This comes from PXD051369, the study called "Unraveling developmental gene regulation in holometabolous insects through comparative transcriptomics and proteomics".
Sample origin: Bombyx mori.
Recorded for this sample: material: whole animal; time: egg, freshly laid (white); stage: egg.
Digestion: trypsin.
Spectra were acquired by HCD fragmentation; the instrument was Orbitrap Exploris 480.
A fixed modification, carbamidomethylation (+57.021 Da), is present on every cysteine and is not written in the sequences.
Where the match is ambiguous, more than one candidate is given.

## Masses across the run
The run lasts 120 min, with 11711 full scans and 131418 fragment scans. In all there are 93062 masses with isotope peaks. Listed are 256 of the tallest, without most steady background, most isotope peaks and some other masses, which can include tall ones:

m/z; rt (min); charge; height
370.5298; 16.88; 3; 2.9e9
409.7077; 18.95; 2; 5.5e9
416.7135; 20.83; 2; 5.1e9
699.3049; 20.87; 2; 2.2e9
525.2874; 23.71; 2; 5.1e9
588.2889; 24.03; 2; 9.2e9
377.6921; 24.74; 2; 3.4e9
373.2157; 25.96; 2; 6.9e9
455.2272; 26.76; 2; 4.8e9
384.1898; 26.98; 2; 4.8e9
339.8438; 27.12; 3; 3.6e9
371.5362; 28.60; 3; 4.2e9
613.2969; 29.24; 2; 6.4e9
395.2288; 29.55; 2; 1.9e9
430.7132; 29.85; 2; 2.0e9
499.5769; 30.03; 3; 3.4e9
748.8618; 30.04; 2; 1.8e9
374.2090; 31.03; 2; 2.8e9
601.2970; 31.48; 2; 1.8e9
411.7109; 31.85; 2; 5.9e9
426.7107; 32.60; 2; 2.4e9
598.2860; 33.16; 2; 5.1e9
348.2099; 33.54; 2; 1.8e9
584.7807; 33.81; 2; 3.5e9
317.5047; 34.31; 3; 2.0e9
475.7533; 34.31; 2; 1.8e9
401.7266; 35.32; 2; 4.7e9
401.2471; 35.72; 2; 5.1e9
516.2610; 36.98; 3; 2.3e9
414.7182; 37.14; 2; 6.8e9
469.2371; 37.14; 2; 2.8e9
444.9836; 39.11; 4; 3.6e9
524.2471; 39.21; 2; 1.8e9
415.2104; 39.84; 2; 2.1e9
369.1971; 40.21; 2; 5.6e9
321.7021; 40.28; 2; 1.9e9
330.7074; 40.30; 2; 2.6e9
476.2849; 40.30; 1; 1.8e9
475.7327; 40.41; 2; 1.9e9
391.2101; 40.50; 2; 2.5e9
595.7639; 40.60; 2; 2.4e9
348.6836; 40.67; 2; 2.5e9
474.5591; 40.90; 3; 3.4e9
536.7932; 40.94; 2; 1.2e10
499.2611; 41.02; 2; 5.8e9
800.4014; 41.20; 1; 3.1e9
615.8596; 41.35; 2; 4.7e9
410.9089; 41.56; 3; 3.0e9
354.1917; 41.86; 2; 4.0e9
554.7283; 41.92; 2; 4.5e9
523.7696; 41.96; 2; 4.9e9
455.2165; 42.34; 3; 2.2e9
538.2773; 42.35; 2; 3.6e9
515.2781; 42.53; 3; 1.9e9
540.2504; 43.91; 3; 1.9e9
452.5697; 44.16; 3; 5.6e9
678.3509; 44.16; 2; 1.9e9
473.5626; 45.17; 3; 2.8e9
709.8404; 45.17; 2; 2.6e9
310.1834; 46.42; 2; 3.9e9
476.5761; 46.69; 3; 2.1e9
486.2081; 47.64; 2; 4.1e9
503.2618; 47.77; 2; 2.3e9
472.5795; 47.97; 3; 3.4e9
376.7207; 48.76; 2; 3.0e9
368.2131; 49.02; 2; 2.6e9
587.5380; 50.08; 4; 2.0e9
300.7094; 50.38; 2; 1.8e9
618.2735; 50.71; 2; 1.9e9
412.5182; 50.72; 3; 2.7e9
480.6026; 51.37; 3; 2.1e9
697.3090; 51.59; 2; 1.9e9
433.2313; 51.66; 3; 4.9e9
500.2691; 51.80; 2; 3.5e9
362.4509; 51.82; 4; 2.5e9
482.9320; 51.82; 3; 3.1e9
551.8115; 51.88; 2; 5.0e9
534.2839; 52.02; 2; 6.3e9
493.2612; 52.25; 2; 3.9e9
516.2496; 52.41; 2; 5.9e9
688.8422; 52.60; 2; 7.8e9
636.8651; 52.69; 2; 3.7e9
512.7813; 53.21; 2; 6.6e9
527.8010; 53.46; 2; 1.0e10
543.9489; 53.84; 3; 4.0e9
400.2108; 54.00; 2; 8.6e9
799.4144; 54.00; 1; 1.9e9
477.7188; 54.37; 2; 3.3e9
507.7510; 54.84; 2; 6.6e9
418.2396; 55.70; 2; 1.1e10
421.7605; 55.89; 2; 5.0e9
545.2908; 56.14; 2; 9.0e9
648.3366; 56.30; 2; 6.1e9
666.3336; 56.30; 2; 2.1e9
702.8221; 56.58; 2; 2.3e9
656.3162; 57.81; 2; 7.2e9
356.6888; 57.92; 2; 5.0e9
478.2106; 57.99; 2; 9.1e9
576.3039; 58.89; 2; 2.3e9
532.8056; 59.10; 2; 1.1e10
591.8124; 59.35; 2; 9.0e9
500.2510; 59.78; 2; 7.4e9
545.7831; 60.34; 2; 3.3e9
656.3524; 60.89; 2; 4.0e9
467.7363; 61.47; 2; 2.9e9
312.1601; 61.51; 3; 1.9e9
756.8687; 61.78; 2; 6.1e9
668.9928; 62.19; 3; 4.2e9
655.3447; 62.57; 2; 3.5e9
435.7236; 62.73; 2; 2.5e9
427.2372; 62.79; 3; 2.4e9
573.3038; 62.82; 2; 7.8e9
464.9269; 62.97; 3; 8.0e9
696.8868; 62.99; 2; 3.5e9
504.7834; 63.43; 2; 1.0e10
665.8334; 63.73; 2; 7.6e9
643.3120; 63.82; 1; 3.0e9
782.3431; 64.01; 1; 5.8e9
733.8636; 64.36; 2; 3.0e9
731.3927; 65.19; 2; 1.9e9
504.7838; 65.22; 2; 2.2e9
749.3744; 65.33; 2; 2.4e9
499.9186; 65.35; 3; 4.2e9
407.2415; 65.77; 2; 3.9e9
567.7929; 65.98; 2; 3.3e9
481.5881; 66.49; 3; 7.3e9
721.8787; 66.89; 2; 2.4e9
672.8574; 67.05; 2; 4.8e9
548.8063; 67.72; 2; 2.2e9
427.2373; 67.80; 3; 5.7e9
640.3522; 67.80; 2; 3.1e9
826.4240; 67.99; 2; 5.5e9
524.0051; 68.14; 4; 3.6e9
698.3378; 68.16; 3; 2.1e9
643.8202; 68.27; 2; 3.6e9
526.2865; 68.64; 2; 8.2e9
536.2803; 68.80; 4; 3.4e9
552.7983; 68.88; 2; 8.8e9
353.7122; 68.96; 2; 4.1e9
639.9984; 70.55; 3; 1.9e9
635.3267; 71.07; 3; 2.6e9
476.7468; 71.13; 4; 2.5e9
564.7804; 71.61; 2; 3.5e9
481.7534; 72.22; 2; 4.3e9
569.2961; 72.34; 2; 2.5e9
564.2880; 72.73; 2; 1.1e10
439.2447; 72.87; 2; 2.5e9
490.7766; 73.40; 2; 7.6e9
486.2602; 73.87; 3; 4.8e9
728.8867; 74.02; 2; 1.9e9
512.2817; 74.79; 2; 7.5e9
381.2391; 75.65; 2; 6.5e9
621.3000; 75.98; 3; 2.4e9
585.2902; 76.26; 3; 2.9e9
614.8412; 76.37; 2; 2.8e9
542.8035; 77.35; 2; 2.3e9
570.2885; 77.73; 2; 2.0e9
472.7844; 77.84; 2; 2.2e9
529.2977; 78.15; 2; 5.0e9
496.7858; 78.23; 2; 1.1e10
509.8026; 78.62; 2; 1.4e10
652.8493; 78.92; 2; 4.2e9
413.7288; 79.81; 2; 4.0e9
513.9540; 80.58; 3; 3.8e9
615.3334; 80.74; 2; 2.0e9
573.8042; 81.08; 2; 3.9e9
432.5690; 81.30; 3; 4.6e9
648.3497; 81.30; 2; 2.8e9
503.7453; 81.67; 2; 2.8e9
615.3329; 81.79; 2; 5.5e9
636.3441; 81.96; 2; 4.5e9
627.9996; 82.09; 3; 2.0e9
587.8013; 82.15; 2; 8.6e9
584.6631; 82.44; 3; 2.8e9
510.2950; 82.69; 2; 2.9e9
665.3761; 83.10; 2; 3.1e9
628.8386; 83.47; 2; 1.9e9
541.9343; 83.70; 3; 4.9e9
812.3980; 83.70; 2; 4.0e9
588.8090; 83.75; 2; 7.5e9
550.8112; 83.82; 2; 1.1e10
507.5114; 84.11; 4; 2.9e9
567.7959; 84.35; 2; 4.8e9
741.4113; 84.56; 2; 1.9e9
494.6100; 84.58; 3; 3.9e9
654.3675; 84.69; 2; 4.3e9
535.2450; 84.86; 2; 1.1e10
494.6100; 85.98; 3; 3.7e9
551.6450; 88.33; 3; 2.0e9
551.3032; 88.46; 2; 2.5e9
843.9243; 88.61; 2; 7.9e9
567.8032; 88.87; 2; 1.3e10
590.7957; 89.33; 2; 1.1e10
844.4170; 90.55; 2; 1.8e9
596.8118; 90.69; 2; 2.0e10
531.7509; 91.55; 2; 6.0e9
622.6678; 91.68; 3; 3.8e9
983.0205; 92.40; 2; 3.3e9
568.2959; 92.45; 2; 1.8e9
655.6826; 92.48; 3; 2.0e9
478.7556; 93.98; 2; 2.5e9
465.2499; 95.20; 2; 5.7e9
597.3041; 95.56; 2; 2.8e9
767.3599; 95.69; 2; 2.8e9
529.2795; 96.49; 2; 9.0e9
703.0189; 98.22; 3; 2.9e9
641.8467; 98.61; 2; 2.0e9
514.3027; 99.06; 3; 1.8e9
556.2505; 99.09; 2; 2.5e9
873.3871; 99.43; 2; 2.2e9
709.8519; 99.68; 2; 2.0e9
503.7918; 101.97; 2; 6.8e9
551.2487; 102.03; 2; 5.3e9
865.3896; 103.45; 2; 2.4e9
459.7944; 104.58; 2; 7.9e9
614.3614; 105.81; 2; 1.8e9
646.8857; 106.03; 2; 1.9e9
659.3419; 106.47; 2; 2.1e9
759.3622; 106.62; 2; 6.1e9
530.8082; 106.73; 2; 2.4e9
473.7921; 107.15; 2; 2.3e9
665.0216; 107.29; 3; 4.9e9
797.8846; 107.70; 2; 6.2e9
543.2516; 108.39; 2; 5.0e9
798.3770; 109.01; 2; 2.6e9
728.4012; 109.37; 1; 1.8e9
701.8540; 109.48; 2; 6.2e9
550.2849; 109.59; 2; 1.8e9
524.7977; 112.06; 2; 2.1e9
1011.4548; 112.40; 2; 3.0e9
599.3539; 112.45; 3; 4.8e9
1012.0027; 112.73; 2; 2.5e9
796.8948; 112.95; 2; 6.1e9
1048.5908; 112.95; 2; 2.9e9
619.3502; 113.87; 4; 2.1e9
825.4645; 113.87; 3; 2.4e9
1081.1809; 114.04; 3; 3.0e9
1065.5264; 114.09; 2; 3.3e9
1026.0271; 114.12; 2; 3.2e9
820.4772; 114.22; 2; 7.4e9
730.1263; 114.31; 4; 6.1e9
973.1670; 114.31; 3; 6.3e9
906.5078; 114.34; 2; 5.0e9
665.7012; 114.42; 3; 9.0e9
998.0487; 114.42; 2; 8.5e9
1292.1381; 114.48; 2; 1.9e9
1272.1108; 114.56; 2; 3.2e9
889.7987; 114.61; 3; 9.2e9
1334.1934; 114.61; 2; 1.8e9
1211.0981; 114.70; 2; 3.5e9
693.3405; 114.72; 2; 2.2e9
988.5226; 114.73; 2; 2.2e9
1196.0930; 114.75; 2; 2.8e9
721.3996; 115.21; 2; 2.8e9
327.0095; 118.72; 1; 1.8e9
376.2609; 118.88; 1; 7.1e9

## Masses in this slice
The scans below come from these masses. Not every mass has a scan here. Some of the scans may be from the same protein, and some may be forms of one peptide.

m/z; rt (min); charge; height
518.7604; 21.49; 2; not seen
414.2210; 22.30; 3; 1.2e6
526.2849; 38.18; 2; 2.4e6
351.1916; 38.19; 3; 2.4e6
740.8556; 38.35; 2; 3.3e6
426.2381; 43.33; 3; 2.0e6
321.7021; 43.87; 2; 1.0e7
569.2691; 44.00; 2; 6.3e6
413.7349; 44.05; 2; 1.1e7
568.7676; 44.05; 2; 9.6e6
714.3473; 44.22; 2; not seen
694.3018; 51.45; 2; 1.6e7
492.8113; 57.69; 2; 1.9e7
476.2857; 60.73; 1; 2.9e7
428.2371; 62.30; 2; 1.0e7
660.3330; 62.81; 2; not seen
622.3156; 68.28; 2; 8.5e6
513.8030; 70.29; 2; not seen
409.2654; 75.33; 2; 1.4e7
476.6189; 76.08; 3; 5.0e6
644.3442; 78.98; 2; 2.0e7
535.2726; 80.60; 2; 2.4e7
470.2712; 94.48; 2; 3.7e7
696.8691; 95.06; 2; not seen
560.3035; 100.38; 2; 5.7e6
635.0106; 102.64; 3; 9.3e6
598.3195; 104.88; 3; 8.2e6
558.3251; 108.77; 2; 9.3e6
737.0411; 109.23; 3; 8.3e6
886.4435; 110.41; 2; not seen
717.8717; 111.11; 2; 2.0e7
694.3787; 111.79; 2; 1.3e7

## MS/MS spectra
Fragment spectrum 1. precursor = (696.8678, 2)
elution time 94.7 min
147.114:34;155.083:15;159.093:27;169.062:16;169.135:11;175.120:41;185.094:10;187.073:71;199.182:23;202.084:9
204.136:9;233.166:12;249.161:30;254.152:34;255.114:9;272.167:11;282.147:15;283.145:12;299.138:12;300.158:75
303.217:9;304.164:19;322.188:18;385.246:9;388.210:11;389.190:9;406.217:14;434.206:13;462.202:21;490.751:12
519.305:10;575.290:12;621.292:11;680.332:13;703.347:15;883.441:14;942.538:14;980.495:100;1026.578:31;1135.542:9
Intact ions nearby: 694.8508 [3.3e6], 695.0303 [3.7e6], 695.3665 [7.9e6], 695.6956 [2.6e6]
Top hit: EGLIPSNYIQMK
Confidence: firm, 99%
Source protein: DRK (DRK, F2XHI6)
Matched peaks:
y8	980.495
b3	300.158
b2	187.073
y1	147.114
PSNY internal	462.202
b2-18	169.062
b3-18	282.147
PSNYIQ internal	703.347
y7	883.441
y3	406.217
PSNYI internal	575.290
PSN internal	299.138
y8^2	490.751
y4	519.305
PS internal	185.094
SN internal	202.084
y3-17	389.190

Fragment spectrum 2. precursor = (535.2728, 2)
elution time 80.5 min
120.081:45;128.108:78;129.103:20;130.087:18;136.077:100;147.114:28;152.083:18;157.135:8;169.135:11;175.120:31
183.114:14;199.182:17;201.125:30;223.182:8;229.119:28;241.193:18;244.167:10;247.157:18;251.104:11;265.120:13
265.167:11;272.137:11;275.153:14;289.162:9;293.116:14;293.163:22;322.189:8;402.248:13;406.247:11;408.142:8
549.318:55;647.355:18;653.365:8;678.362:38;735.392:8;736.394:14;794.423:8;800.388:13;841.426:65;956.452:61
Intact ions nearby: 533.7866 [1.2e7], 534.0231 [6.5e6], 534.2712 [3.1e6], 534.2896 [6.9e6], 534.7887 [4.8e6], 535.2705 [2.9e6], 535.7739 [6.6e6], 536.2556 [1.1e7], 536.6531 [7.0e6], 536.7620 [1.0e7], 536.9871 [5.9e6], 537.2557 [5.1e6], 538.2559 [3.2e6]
Top hit: IDYEFLNR
Confidence: firm, 99%
Source protein: Glucose-6-phosphate 1-dehydrogenase (101746394, A0A8R2AV25)
Matched peaks:
imm(Y)	136.077
y6	841.426
y7	956.452
y4	549.318
imm(F)	120.081
y5	678.362
y1	175.120
a2	201.125
b2	229.119
YE internal	293.116
y3	402.248
YE-28 internal	265.120
y2-17	272.137
y2	289.162
DYE internal	408.142

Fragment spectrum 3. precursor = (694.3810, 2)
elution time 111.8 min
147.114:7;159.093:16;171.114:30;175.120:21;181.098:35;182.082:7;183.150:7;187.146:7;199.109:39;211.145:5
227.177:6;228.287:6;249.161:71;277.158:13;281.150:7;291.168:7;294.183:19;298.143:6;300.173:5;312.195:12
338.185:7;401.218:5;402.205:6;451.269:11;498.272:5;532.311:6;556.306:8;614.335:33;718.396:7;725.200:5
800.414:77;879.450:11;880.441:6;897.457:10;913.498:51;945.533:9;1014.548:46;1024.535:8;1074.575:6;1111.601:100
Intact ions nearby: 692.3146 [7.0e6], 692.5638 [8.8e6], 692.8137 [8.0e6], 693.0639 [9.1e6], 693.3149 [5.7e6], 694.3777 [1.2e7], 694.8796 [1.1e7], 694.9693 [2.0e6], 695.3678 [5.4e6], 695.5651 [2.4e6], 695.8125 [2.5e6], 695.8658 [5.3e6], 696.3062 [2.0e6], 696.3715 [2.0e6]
Top hit: IYPTIWYLYR
Confidence: firm, 99%
Source protein: Glucose-6-phosphate 1-dehydrogenase (101746394, A0A8R2AV25)
Matched peaks:
y8	1111.601
y5	800.414
a2	249.161
y6	913.498
y7	1014.548
PT internal	199.109
PT-18 internal	181.098
y4	614.335
PT-28 internal	171.114
y1	175.120
PTI-18 internal	294.183
imm(W)	159.093
b2	277.158
PTI internal	312.195
y3	451.269
y8^2	556.306
y2	338.185
IW internal	300.173
TIW internal	401.218
PTIW internal	498.272

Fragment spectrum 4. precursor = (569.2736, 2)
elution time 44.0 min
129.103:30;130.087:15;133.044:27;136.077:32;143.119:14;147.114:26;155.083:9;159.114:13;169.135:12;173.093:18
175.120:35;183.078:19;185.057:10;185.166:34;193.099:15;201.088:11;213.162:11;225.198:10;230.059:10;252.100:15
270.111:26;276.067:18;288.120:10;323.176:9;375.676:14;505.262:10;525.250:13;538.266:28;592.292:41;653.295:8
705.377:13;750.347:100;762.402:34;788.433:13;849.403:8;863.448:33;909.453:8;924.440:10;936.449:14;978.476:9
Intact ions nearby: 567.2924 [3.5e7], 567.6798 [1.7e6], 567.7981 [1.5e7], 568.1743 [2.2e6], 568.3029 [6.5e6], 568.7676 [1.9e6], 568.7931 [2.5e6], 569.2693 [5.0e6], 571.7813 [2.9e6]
Top hit: EASVPDAYER as its M+1 isotope
Confidence: good, 90%
Source protein: Glucose-6-phosphate 1-dehydrogenase (101746394, A0A8R2AV25)
Matched peaks:
y6	750.347
y1	175.120
imm(Y)	136.077
y4	538.266
b3-18	270.111
b2-18	183.078
a2	173.093
y6^2	375.676
y8	936.449
b2	201.088
b3	288.120
y5	653.295

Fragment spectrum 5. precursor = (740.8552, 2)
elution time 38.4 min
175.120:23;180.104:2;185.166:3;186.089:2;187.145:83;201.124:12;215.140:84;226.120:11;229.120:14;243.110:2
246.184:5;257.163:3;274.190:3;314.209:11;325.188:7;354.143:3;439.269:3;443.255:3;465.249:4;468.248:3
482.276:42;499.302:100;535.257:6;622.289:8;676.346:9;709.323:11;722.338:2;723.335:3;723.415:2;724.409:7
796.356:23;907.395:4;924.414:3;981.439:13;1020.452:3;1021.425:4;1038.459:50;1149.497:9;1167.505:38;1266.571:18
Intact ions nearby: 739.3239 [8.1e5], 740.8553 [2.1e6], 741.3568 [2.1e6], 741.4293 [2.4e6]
Top hit: TLVEGGQSSSCEVK
Confidence: firm, 99%
Source protein: type I protein arginine methyltransferase (A0A8R1WJW7)
Matched peaks:
b2	215.140
a2	187.145
y10	1038.459
y11	1167.505
y7	796.356
y12	1266.571
VE internal	229.120
y9	981.439
VE-28 internal	201.124
b3	314.209
y6	709.323
y11-18	1149.497
y5	622.289
y4	535.257
y2	246.184
y10-17	1021.425
y8-17	907.395
y8	924.414
b4	443.255
y10-18	1020.452
GGQ internal	243.110
GQ internal	186.089

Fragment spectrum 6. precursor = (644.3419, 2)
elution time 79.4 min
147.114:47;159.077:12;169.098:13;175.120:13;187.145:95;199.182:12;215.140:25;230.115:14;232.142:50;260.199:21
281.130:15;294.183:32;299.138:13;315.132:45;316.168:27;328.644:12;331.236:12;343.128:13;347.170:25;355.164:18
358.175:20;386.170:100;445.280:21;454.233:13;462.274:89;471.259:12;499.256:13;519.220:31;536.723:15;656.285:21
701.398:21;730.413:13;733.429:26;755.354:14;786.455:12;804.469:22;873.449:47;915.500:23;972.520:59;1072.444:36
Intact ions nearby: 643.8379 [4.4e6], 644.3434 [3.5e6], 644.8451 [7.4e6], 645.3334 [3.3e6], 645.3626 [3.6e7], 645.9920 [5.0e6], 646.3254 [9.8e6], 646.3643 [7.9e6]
Top hit: unassigned

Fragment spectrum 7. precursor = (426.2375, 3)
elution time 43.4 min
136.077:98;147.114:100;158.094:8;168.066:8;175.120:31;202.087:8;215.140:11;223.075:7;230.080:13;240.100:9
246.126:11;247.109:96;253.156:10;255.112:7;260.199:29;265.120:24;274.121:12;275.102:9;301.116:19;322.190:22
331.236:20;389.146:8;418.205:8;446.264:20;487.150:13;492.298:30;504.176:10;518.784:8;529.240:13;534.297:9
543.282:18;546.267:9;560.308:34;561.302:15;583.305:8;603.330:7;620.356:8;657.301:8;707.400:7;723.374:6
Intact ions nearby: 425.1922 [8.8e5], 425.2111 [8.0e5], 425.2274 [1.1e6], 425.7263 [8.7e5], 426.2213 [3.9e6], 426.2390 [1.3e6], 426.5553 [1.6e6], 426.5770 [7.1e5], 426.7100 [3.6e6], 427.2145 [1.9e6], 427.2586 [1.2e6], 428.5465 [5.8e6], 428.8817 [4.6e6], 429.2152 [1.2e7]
Top hit: HPGYHANIIVR
Confidence: tentative, 60%
Alternative assignments: other (tentative, 40%)
Source protein: Yellow-d (692999, A0A8R2C5V1), if the peptide is right
Matched peaks:
imm(Y)	136.077
y1	175.120
b10-17^2	543.282
y1-17	158.094

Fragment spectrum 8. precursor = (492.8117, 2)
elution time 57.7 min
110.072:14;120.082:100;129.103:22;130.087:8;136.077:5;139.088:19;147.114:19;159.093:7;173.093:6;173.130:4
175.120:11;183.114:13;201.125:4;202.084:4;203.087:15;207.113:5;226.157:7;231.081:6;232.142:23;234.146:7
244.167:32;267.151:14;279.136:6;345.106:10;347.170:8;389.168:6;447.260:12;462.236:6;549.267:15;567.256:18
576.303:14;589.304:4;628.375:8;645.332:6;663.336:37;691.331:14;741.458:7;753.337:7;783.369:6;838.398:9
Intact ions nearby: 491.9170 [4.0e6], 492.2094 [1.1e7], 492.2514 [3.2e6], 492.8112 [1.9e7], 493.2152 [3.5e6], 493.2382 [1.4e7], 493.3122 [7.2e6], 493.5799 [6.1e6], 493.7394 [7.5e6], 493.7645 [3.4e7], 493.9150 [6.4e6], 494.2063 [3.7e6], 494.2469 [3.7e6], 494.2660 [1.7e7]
Top hit: KGELSIIPK
Confidence: good, 85%
Alternative assignments: other (speculative, 15%)
Source protein: Lysine--tRNA ligase (101740883, A0A8R2AK49)
Matched peaks:
y2	244.167
y1-18	129.103
y1	147.114
b6	628.375
y1-17	130.087
y2-18	226.157
b7	741.458

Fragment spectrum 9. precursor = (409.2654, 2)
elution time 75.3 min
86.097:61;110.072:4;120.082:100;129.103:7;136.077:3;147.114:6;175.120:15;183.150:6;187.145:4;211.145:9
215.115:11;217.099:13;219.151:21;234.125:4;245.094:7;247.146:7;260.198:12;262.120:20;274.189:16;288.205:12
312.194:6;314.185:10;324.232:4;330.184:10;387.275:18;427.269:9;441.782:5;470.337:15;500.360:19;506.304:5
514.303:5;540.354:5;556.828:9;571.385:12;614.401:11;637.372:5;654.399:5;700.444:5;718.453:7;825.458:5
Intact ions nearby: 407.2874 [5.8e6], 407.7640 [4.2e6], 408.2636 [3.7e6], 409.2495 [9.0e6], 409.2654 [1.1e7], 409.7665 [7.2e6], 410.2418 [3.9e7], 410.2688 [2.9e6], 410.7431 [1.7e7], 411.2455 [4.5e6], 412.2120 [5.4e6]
Top hit: VFTPILK
Confidence: firm, 99%
Source protein: Glucose-6-phosphate 1-dehydrogenase (101746394, A0A8R2AV25)
Matched peaks:
imm(F)	120.082
imm(L/I)	86.097
a2	219.151
y4	470.337
y5	571.385
y2	260.198
b3-18	330.184
PI internal	211.145
y6	718.453
y1-18	129.103
b2	247.146
y1	147.114
PI-28 internal	183.150
TPI internal	312.194
y6-18	700.444
PIL internal	324.232

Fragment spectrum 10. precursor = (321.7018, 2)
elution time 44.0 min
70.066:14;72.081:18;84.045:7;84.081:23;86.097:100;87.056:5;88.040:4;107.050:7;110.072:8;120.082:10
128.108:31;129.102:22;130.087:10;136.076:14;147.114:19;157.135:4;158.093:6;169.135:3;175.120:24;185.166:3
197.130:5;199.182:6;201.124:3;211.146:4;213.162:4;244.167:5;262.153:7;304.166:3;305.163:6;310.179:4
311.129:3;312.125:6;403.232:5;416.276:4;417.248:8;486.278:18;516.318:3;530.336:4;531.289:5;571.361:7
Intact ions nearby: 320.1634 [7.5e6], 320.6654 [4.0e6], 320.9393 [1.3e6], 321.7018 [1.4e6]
Top hit: no peptide assigned

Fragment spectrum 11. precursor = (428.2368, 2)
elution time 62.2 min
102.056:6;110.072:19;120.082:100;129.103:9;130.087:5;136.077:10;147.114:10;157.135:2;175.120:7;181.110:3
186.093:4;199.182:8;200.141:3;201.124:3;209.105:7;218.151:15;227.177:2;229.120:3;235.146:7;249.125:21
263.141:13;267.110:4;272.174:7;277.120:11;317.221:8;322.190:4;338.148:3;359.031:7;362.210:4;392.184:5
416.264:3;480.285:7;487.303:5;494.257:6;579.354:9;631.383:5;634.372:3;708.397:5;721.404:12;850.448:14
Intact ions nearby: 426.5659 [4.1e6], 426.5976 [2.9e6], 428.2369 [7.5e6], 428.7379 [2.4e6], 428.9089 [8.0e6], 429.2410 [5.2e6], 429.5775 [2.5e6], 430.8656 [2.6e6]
Top hit: FEVYVAK
Confidence: firm, 99%
Source protein: Lysine--tRNA ligase (101740883, A0A8R2AK49)
Matched peaks:
imm(F)	120.082
a2	249.125
y2	218.151
VY internal	263.141
b2	277.120
imm(Y)	136.077
y1	147.114
y5	579.354
y1-18	129.103
y3	317.221
VY-28 internal	235.146
y4	480.285
imm(E)	102.056
y6	708.397
EVY internal	392.184
y1-17	130.087
VYV internal	362.210
EV internal	229.120
y2-17	201.124
y2-18	200.141
Another precursor seems to contribute: ILAHESFAQLR, charge 3, m/z 428.91; its peaks: y1 175.120, b2 227.177, y3 416.264, y4 487.303, y5 634.372, y6 721.404, y7 850.448

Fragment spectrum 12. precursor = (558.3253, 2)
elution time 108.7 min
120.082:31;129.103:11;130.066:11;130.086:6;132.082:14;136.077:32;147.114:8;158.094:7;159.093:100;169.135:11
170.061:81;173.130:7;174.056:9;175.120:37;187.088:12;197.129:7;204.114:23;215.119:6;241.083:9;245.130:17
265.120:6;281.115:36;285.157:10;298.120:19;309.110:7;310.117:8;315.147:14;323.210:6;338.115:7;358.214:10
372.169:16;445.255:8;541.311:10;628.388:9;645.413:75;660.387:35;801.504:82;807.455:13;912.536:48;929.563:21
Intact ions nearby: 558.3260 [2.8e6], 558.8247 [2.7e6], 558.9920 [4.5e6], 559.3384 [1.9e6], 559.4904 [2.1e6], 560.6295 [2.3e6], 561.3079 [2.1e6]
Top hit: WQGVPFILR
Confidence: firm, 99%
Source protein: Glucose-6-phosphate 1-dehydrogenase (101746394, A0A8R2AV25)
Matched peaks:
imm(W)	159.093
y7	801.504
y5	645.413
y8-17	912.536
y1	175.120
imm(F)	120.082
y8	929.563
b2-17	298.120
PF internal	245.130
b3	372.169
b2	315.147
VP-28 internal	169.135
PFI internal	358.214
QGV internal	285.157
y5-17	628.388
y1-17	158.094
VP internal	197.129
y5^2	323.210

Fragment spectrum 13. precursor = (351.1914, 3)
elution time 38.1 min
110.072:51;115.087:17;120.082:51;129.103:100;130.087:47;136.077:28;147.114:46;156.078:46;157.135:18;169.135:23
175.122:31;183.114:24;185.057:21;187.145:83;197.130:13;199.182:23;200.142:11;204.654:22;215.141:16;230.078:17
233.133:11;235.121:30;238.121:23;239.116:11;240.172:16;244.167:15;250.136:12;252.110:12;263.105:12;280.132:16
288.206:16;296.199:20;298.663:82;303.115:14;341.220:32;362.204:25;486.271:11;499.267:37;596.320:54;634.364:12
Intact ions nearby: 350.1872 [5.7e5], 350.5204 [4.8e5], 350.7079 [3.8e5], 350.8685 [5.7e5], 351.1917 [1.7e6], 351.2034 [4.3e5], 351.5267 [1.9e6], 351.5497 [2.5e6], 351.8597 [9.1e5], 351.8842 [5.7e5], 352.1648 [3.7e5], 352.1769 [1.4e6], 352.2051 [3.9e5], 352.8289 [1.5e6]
Top hit: DNLLPHNTK
Confidence: firm, 99%
Source protein: Glucose-6-phosphate 1-dehydrogenase (101746394, A0A8R2AV25)
Matched peaks:
y1-18	129.103
y5^2	298.663
y5	596.320
imm(H)	110.072
y1-17	130.087
y1	147.114
y4	499.267
NLL internal	341.220
y3	362.204
b2	230.078
y4^2	250.136

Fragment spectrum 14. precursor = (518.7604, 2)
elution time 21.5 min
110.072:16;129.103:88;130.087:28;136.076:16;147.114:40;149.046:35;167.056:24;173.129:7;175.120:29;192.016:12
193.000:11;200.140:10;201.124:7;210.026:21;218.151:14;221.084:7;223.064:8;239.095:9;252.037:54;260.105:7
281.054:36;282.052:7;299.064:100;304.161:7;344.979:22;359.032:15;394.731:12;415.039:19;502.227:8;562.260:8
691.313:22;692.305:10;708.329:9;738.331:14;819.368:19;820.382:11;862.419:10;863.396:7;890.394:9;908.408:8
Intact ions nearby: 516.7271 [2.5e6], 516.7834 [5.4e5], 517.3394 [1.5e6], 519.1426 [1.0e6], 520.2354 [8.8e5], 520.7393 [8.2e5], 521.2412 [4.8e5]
Top hit: ERFEEQAK
Confidence: good, 95%
Source protein: Lysine--tRNA ligase (101740883, A0A8R2AK49)
Matched peaks:
y1-18	129.103
y1	147.114
y1-17	130.087
b5	691.313
b6	819.368
y2	218.151
y2-18	200.140
b7	890.394
b4	562.260
y2-17	201.124

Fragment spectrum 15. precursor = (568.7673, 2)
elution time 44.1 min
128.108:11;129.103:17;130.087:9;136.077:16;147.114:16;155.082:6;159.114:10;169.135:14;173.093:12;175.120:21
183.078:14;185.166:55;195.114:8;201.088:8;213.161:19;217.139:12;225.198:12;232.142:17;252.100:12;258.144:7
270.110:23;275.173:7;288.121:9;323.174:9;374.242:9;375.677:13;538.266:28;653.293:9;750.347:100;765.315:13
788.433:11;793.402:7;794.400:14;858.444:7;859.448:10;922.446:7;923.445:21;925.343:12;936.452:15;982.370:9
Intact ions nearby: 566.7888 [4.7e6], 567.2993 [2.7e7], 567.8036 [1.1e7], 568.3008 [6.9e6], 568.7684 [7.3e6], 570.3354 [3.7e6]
Top hit: EASVPDAYER
Confidence: firm, 99%
Source protein: Glucose-6-phosphate 1-dehydrogenase (101746394, A0A8R2AV25)
Matched peaks:
y6	750.347
y4	538.266
b3-18	270.110
y1	175.120
imm(Y)	136.077
y8	936.452
b2-18	183.078
y6^2	375.677
a2	173.093
y5	653.293
b3	288.121
b2	201.088
ASV internal	258.144

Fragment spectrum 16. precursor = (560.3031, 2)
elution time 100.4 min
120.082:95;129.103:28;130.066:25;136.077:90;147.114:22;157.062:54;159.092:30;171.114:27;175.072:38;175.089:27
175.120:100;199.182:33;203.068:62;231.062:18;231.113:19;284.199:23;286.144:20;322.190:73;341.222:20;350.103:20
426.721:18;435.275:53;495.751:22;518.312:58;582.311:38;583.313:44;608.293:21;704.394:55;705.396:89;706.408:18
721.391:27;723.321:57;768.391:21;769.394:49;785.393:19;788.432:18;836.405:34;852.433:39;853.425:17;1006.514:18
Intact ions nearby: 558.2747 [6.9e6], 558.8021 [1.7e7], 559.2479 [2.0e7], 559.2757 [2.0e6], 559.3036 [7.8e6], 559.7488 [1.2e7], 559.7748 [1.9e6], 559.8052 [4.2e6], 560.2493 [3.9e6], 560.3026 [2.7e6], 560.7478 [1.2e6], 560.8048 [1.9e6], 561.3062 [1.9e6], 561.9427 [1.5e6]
Top hit: LGLIDMMQAK
Confidence: good, 90%
Source protein: SURF1-like protein (693110, Q2F5K9)
Matched peaks:
y6	723.321
y7	836.405
y1-18	129.103
b2	171.114
b3	284.199
y1	147.114
y5	608.293
y9	1006.514
Another precursor seems to contribute: SDM[Oxidation]WM[Oxidation]IFR, charge 2, m/z 559.25; its peaks: y1 175.120, b2 203.068, y2 322.190, b3 350.103, y3 435.275, y4 582.311, y5 768.391

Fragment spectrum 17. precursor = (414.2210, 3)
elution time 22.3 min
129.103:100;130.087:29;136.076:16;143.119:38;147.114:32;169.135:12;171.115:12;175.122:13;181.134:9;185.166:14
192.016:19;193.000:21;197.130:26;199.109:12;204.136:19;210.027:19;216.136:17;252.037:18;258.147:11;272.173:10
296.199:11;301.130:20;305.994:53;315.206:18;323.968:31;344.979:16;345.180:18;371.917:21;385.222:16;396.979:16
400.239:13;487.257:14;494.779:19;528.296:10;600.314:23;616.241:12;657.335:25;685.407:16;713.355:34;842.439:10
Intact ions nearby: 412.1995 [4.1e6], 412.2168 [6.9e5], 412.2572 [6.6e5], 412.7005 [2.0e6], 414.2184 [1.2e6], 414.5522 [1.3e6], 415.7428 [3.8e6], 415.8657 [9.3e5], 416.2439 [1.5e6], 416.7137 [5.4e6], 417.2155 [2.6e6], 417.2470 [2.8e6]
Top hit: VKYHPEGPEGK
Confidence: fair, 65%
Alternative assignments: other (speculative, 35%)
Source protein: Lysine--tRNA ligase (101740883, A0A8R2AK49), if the peptide is right
Matched peaks:
y1-18	129.103
y7	713.355
y1	147.114
y1-17	130.087
y2	204.136
imm(Y)	136.076
y5	487.257
b4	528.296

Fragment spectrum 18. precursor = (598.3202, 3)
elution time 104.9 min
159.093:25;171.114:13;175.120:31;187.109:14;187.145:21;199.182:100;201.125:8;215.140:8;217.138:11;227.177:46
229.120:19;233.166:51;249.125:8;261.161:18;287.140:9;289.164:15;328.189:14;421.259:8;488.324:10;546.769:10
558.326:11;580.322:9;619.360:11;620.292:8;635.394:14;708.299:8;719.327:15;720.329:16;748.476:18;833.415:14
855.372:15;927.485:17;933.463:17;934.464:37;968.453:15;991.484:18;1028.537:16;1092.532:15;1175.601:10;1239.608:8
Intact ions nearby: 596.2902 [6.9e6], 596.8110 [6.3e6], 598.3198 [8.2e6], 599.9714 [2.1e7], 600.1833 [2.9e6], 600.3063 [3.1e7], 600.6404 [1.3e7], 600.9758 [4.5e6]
Top hit: LILDVFTGTQM[Oxidation]HFVR
Confidence: firm, 99%
Source protein: Glucose-6-phosphate 1-dehydrogenase (101746394, A0A8R2AV25)
Matched peaks:
a2	199.182
b2	227.177
y7	934.464
y1	175.120
LD internal	229.120
y8	991.484
y8-64	927.485
y9-64	1028.537
y9	1092.532
LDV internal	328.189
y6	833.415
y10-64	1175.601
y9^2	546.769
y10	1239.608
y3	421.259
FT internal	249.125
LD-28 internal	201.125

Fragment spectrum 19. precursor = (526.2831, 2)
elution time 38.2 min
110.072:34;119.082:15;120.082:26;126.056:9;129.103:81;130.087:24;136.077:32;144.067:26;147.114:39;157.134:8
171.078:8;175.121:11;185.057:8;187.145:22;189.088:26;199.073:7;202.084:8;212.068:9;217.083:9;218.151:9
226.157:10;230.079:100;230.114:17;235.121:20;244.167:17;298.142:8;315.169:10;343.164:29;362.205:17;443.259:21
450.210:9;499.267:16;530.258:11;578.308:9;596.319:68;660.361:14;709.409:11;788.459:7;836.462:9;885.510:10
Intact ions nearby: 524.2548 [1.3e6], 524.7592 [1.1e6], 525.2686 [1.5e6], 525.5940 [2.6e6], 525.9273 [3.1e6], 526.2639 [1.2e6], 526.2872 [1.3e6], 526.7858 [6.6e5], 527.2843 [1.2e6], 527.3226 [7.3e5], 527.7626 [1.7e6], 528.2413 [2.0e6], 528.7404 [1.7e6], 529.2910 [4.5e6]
The same neutral mass as scan 13, in a different charge state and at about the same time. The peaks in common include scan 13's b2, y1, y3, y4 and y5.
Top hit: DNLLPHNTK
Confidence: firm, 99%
Source protein: Glucose-6-phosphate 1-dehydrogenase (101746394, A0A8R2AV25)
Matched peaks:
b2	230.079
y1-18	129.103
y5	596.319
y1	147.114
imm(H)	110.072
b3	343.164
y1-17	130.087
PH internal	235.121
y3	362.205
y4	499.267
y6	709.409
a3	315.169
PHNT internal	450.210
y5-18	578.308
b2-18	212.068
a2	202.084

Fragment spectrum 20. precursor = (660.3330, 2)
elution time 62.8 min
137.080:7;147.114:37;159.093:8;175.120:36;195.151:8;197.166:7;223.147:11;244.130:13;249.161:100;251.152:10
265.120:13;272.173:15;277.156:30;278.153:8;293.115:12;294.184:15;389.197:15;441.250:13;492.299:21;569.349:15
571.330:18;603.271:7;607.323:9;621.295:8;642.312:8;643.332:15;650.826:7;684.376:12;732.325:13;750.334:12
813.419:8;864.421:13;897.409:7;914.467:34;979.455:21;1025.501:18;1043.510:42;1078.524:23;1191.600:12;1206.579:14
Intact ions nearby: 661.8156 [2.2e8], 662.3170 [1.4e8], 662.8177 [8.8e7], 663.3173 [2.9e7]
Top hit: LYETEDKFFK
Confidence: firm, 99%
Source protein: Lysine--tRNA ligase (101740883, A0A8R2AK49)
Matched peaks:
a2	249.161
y8	1043.510
y1	147.114
y7	914.467
b2	277.156
y8-18	1025.501
y4	569.349
y2	294.184
y9	1206.579
DK internal	244.130
YE-28 internal	265.120
y3	441.250
y5	684.376
YE internal	293.115
y6	813.419

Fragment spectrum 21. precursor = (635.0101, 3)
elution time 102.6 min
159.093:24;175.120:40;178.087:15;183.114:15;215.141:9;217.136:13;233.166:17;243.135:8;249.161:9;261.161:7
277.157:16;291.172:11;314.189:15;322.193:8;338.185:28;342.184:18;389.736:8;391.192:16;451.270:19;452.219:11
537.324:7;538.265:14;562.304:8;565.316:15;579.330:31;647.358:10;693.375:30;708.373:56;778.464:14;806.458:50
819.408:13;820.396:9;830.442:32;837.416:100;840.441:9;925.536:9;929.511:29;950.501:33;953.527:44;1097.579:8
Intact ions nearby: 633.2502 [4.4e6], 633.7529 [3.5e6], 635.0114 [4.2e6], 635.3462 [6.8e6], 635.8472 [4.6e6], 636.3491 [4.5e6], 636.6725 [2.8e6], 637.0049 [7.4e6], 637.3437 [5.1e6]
Top hit: LSNHLAGLFIEEQIYR
Confidence: firm, 99%
Source protein: Glucose-6-phosphate 1-dehydrogenase (101746394, A0A8R2AV25)
Matched peaks:
y6	837.416
y5	708.373
b8	806.458
b9	953.527
y1	175.120
y7	950.501
y4	579.330
b7	693.375
y2	338.185
y3	451.270
LF-28 internal	233.166
IY internal	277.157
b2-18	183.114
b5	565.316
a8	778.464
y6-18	819.408
a9	925.536
IE-28 internal	215.141
y6-17	820.396
IY-28 internal	249.161
IE internal	243.135
y4-17	562.304
y8	1097.579
LF internal	261.161

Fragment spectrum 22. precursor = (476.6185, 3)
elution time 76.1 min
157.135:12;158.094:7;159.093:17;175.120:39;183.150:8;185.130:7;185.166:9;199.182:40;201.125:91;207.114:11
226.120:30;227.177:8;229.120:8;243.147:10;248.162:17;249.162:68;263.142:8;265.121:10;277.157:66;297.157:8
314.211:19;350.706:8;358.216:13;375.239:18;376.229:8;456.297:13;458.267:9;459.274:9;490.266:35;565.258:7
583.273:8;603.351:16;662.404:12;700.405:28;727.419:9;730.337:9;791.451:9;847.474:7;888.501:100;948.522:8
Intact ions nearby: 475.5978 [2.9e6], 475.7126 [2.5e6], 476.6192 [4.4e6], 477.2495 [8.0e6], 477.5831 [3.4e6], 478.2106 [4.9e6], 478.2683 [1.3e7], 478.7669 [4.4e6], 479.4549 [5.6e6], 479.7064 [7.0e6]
Top hit: LLANKPEGGFLIR
Confidence: good, 90%
Source protein: DRK (DRK, F2XHI6)
Matched peaks:
y8	888.501
a2	199.182
y1	175.120
y6	662.404
y7	791.451
b2	227.177
y1-17	158.094
Another precursor seems to contribute: LCAHTFPLDVTR, charge 3, m/z 477.25; its peaks: y3 375.239, y4 490.266, b5 583.273, y5 603.351, y6 700.405, b6 730.337, y7 847.474, y8 948.522

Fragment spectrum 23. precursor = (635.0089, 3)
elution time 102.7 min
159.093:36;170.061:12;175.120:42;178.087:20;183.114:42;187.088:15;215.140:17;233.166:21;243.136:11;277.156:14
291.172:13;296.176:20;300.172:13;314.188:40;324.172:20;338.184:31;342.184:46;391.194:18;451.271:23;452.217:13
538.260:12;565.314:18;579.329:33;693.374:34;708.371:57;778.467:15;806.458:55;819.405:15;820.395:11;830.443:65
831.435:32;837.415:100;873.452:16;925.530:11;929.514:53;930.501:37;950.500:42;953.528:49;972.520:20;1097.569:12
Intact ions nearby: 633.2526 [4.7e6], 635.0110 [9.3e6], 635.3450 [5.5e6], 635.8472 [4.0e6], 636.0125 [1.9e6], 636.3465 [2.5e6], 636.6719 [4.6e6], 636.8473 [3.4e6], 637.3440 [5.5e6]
The same precursor as scan 21 and at about the same time. Shared peaks include scan 21's y1, y2, y3, y4, y5, y6, y7 and y8.
Top hit: LSNHLAGLFIEEQIYR
Confidence: firm, 99%
Source protein: Glucose-6-phosphate 1-dehydrogenase (101746394, A0A8R2AV25)
Matched peaks:
y6	837.415
y5	708.371
b8	806.458
b9	953.528
b2-18	183.114
y1	175.120
y7	950.500
b7	693.374
y4	579.329
y2	338.184
y3	451.271
b5	565.314
IE-28 internal	215.140
y6-18	819.405
a8	778.467
IY internal	277.156
y8	1097.569
IE internal	243.136
y6-17	820.395
a9	925.530

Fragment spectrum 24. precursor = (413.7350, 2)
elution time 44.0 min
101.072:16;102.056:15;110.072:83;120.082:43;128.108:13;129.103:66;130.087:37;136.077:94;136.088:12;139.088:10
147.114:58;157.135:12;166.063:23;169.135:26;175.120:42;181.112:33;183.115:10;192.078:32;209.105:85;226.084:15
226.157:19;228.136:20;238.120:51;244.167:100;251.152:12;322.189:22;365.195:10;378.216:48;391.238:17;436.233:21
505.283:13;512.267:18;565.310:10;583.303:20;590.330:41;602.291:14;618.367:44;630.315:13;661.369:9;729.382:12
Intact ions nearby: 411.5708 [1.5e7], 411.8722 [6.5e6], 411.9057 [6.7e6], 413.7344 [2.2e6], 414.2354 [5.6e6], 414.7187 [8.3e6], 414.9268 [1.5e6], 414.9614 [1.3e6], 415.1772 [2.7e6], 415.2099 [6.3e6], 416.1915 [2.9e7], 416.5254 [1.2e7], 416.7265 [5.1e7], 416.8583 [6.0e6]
Top hit: AHLNFPK
Confidence: firm, 99%
Source protein: E2 ubiquitin-conjugating enzyme (692982, Q2F5J7)
Matched peaks:
y2	244.167
b2	209.105
imm(H)	110.072
y1-18	129.103
y1	147.114
y6^2	378.216
y5	618.367
imm(F)	120.082
y1-17	130.087
a2	181.112
b3	322.189
b4	436.233
LN internal	228.136
b5	583.303
y2-18	226.157
HLNF internal	512.267
y3	391.238
y4	505.283
HL internal	251.152
HLN internal	365.195

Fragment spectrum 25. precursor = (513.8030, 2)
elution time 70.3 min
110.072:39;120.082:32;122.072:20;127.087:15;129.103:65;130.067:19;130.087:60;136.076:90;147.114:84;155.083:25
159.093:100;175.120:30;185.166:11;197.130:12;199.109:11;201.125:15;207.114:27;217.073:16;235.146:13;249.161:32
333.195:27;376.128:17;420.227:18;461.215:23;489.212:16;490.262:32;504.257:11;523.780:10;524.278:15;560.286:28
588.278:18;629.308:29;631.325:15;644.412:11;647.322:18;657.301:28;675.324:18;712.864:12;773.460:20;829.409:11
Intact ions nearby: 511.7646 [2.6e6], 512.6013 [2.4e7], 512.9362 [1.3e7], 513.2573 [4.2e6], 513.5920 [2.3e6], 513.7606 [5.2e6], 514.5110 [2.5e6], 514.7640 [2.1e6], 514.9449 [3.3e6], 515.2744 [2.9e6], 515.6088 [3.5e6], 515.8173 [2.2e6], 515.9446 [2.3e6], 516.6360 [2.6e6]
Top hit: GPVELTGVVR
Confidence: good, 90%
Source protein: SURF1-like protein (693110, Q2F5K9)
Matched peaks:
y1	175.120
b2	155.083
y7	773.460
a2	127.087
y6	644.412

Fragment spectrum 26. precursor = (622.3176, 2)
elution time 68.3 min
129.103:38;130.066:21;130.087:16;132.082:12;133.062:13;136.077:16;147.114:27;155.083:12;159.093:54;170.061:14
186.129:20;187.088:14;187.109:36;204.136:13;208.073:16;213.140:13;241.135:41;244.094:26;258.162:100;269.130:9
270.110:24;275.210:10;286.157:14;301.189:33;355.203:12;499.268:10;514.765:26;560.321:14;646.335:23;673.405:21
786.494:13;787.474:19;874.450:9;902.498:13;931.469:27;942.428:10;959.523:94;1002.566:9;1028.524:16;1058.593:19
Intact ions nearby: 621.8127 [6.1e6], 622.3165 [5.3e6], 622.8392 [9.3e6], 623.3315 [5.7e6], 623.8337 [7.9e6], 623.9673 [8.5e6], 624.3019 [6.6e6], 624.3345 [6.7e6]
Top hit: DVPGDIFSGHAK as its M+1 isotope
Confidence: firm, 99%
Source protein: Glucose-6-phosphate 1-dehydrogenase (101746394, A0A8R2AV25)
Matched peaks:
y1-18	129.103
a2	187.109
y1	147.114
y9	931.469
y10^2	514.765
PGD internal	270.110
y6	646.335
y1-17	130.087
y10	1028.524
y5	499.268
y8	874.450

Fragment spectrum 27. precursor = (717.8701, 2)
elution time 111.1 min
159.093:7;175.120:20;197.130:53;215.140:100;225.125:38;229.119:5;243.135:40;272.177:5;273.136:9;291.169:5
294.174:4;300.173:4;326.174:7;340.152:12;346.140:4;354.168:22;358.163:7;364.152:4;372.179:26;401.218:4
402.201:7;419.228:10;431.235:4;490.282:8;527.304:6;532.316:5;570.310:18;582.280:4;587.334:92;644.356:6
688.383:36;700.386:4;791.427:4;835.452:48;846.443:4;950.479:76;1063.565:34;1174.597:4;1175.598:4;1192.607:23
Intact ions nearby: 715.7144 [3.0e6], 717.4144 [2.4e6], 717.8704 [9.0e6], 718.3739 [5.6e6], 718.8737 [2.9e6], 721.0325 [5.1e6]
Top hit: EIEIDFTPPFAR
Confidence: firm, 99%
Source protein: Lysine--tRNA ligase (101740883, A0A8R2AK49)
Matched peaks:
a2	215.140
y5	587.334
y8	950.479
y7	835.452
b2	243.135
b2-18	225.125
y6	688.383
y9	1063.565
b3	372.179
y10	1192.607
b3-18	354.168
y1	175.120
y5-17	570.310
EID-18 internal	340.152
y4	490.282
EID internal	358.163
ID internal	229.119
DFT internal	364.152
y10-18 13C	1175.598
y10-18	1174.597
DFT-18 internal	346.140
b5-18	582.280

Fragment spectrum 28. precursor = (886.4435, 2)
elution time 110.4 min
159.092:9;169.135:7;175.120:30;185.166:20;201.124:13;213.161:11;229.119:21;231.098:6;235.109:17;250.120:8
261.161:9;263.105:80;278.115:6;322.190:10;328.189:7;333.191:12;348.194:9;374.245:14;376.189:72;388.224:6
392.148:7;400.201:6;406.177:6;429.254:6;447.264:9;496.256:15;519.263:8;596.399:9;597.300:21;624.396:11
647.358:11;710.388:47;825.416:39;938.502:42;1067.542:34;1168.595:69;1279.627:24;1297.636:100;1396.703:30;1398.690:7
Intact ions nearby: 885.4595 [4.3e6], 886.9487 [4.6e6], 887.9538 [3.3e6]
Top hit: FDLVETELDLTYSAR
Confidence: firm, 99%
Source protein: Glucose-6-phosphate 1-dehydrogenase (101746394, A0A8R2AV25)
Matched peaks:
y11	1297.636
b2	263.105
b3	376.189
y10	1168.595
y6	710.388
y8	938.502
y7	825.416
y9	1067.542
y12	1396.703
y1	175.120
y11-18	1279.627
DL internal	229.119
y5	597.300
LV-28 internal	185.166
a2	235.109
y4	496.256
DL-28 internal	201.124
y3	333.191
LV internal	213.161
a3	348.194
DLV internal	328.189
ET internal	231.098

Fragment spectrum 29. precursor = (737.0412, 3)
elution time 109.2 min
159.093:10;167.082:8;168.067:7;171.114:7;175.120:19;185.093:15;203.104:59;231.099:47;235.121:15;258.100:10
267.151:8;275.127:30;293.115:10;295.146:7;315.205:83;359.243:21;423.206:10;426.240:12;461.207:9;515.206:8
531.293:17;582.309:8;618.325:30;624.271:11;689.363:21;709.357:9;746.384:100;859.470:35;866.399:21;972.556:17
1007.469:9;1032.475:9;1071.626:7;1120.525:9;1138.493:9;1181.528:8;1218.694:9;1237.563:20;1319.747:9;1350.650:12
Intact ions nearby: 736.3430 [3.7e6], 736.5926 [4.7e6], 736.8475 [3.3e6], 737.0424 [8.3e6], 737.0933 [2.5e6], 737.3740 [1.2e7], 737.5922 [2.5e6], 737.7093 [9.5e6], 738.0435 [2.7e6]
Top hit: TEFDYPHTFVLLGASGDLAR
Confidence: firm, 99%
Source protein: Glucose-6-phosphate 1-dehydrogenase (101746394, A0A8R2AV25)
Matched peaks:
y8	746.384
a2	203.104
b2	231.099
y9	859.470
y6	618.325
y3	359.243
y7	689.363
b10	1237.563
y1	175.120
y5	531.293
y10	972.556
PH internal	235.121
b11	1350.650
b9	1138.493
y12	1218.694
y13	1319.747
PHTFV internal	582.309
y11	1071.626
LG internal	171.114

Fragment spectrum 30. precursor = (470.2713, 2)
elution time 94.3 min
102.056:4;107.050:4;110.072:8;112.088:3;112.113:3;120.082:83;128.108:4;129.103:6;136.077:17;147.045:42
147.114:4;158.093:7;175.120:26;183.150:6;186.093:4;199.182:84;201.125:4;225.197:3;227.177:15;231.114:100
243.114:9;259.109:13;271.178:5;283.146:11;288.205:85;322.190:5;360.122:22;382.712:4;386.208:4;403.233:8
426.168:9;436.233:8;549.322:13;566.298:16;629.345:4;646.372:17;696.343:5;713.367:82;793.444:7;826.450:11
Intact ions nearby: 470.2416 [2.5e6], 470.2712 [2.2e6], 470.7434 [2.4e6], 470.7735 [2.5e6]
Top hit: LIFYDLR
Confidence: good, 95%
Source protein: Lysine--tRNA ligase (101740883, A0A8R2AK49)
Matched peaks:
y2	288.205
a2	199.182
imm(F)	120.082
y5	713.367
y1	175.120
imm(Y)	136.077
y4	566.298
b2	227.177
y6	826.450
FYD internal	426.168
y3	403.233
y1-17	158.093
y2-17	271.178
y5-17	696.343
y3-17	386.208
imm(R-17)	112.088

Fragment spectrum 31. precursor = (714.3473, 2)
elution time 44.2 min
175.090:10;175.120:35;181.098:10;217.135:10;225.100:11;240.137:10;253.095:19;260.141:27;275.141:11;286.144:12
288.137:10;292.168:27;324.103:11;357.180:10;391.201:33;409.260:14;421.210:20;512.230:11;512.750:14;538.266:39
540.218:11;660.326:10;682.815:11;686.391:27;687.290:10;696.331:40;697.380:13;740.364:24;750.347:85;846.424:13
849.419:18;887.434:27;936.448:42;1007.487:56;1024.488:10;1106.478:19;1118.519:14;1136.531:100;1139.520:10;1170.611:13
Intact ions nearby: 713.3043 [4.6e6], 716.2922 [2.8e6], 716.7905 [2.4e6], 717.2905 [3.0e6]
Against scan 15, the neutral mass is about 291.16 Da heavier. The peaks in common include scan 15's y1, y4, y6 and y8.
Top hit: YKEASVPDAYER
Confidence: firm, 99%
Source protein: Glucose-6-phosphate 1-dehydrogenase (101746394, A0A8R2AV25)
Matched peaks:
y10	1136.531
y6	750.347
y9	1007.487
y8	936.448
y4	538.266
y1	175.120
b2	292.168
b3	421.210
y7	849.419
y10-18	1118.519
b2-17	275.141

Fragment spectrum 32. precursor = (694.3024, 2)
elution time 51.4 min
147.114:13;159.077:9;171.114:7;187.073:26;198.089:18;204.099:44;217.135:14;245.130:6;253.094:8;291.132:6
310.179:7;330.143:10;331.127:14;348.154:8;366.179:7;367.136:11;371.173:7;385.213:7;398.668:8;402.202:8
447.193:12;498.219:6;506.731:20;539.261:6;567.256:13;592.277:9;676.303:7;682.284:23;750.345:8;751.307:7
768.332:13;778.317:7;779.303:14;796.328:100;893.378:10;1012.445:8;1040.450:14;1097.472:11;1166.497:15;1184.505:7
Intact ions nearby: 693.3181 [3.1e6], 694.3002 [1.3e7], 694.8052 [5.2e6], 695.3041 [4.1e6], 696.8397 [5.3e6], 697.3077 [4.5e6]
Top hit: SDQVHDNPFGSAN
Confidence: fair, 75%
Alternative assignments: other (speculative, 25%)
Matched peaks:
b7	796.328
y2	204.099
y2-17	187.073
b6	682.284
b11-18	1166.497
b9	1040.450
b3	331.127
PF-28 internal	217.135
b7-17	779.303
b5	567.256
a7	768.332
b8^2	447.193
HDN internal	367.136
b10	1097.472
y4-18	330.143
b8	893.378
y6	592.277
SA internal	159.077
b7^2	398.668
y4	348.154
HD internal	253.094
b7-18	778.317
b11	1184.505
a5	539.261
y3	291.132
PF internal	245.130

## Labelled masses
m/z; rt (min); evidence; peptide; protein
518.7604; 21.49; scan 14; ERFEEQAK; Lysine--tRNA ligase (A0A8R2AK49)
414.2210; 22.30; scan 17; VKYHPEGPEGK (uncertain); Lysine--tRNA ligase (A0A8R2AK49), if the peptide is right
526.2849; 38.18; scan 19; DNLLPHNTK; Glucose-6-phosphate 1-dehydrogenase (A0A8R2AV25)
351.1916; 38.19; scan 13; DNLLPHNTK; Glucose-6-phosphate 1-dehydrogenase (A0A8R2AV25)
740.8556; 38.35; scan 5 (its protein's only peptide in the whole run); TLVEGGQSSSCEVK; type I protein arginine methyltransferase (A0A8R1WJW7) (rests on one peptide)
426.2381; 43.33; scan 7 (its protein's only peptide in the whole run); HPGYHANIIVR (uncertain); Yellow-d (A0A8R2C5V1), if the peptide is right (rests on one peptide)
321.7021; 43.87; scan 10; not assigned; -
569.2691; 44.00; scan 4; EASVPDAYER as its M+1 isotope; Glucose-6-phosphate 1-dehydrogenase (A0A8R2AV25)
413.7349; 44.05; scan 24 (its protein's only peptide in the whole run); AHLNFPK; E2 ubiquitin-conjugating enzyme (Q2F5J7) (rests on one peptide)
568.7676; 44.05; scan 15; EASVPDAYER; Glucose-6-phosphate 1-dehydrogenase (A0A8R2AV25)
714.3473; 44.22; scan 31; YKEASVPDAYER; Glucose-6-phosphate 1-dehydrogenase (A0A8R2AV25)
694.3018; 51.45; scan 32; SDQVHDNPFGSAN (uncertain); -
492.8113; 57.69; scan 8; KGELSIIPK; Lysine--tRNA ligase (A0A8R2AK49)
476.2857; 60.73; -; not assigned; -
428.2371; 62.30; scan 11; FEVYVAK; Lysine--tRNA ligase (A0A8R2AK49)
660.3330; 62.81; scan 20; LYETEDKFFK; Lysine--tRNA ligase (A0A8R2AK49)
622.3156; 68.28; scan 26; DVPGDIFSGHAK as its M+1 isotope; Glucose-6-phosphate 1-dehydrogenase (A0A8R2AV25)
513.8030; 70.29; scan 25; GPVELTGVVR; SURF1-like protein (Q2F5K9)
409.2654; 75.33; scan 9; VFTPILK; Glucose-6-phosphate 1-dehydrogenase (A0A8R2AV25)
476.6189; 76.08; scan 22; LLANKPEGGFLIR; DRK
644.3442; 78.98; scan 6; not assigned; -
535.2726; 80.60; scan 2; IDYEFLNR; Glucose-6-phosphate 1-dehydrogenase (A0A8R2AV25)
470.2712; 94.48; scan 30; LIFYDLR; Lysine--tRNA ligase (A0A8R2AK49)
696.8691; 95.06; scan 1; EGLIPSNYIQMK; DRK
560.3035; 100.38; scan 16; LGLIDMMQAK; SURF1-like protein (Q2F5K9)
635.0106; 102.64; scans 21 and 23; LSNHLAGLFIEEQIYR; Glucose-6-phosphate 1-dehydrogenase (A0A8R2AV25)
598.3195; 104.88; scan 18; LILDVFTGTQM[Oxidation]HFVR; Glucose-6-phosphate 1-dehydrogenase (A0A8R2AV25)
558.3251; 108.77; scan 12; WQGVPFILR; Glucose-6-phosphate 1-dehydrogenase (A0A8R2AV25)
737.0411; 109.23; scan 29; TEFDYPHTFVLLGASGDLAR; Glucose-6-phosphate 1-dehydrogenase (A0A8R2AV25)
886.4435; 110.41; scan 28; FDLVETELDLTYSAR; Glucose-6-phosphate 1-dehydrogenase (A0A8R2AV25)
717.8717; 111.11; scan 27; EIEIDFTPPFAR; Lysine--tRNA ligase (A0A8R2AK49)
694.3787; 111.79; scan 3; IYPTIWYLYR; Glucose-6-phosphate 1-dehydrogenase (A0A8R2AV25)

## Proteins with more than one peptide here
- Scans 1 and 22: 2 peptides of DRK (DRK, F2XHI6). These scans cover residues 45-56 and 73-85 of its 212 residues.
- Scans 2, 3, 4, 9, 12, 13, 15, 18, 19, 21, 23, 26, 28, 29 and 31: 12 peptides of Glucose-6-phosphate 1-dehydrogenase (101746394, A0A8R2AV25). These scans cover residues 5-24, 27-45, 95-102, 162-177, 328-336, 354-365, 392-433 and 443-449 of its 493 residues.
- Scans 8, 11, 14, 20, 27 and 30: 6 peptides of Lysine--tRNA ligase (101740883, A0A8R2AK49). These scans cover residues 141-147, 161-170, 192-200, 381-392, 485-491 and 509-516 of its 598 residues. Scan 17 may belong here too.
- Scans 16 and 25: 2 peptides of SURF1-like protein (693110, Q2F5K9). These scans cover residues 79-88 and 192-201 of its 294 residues.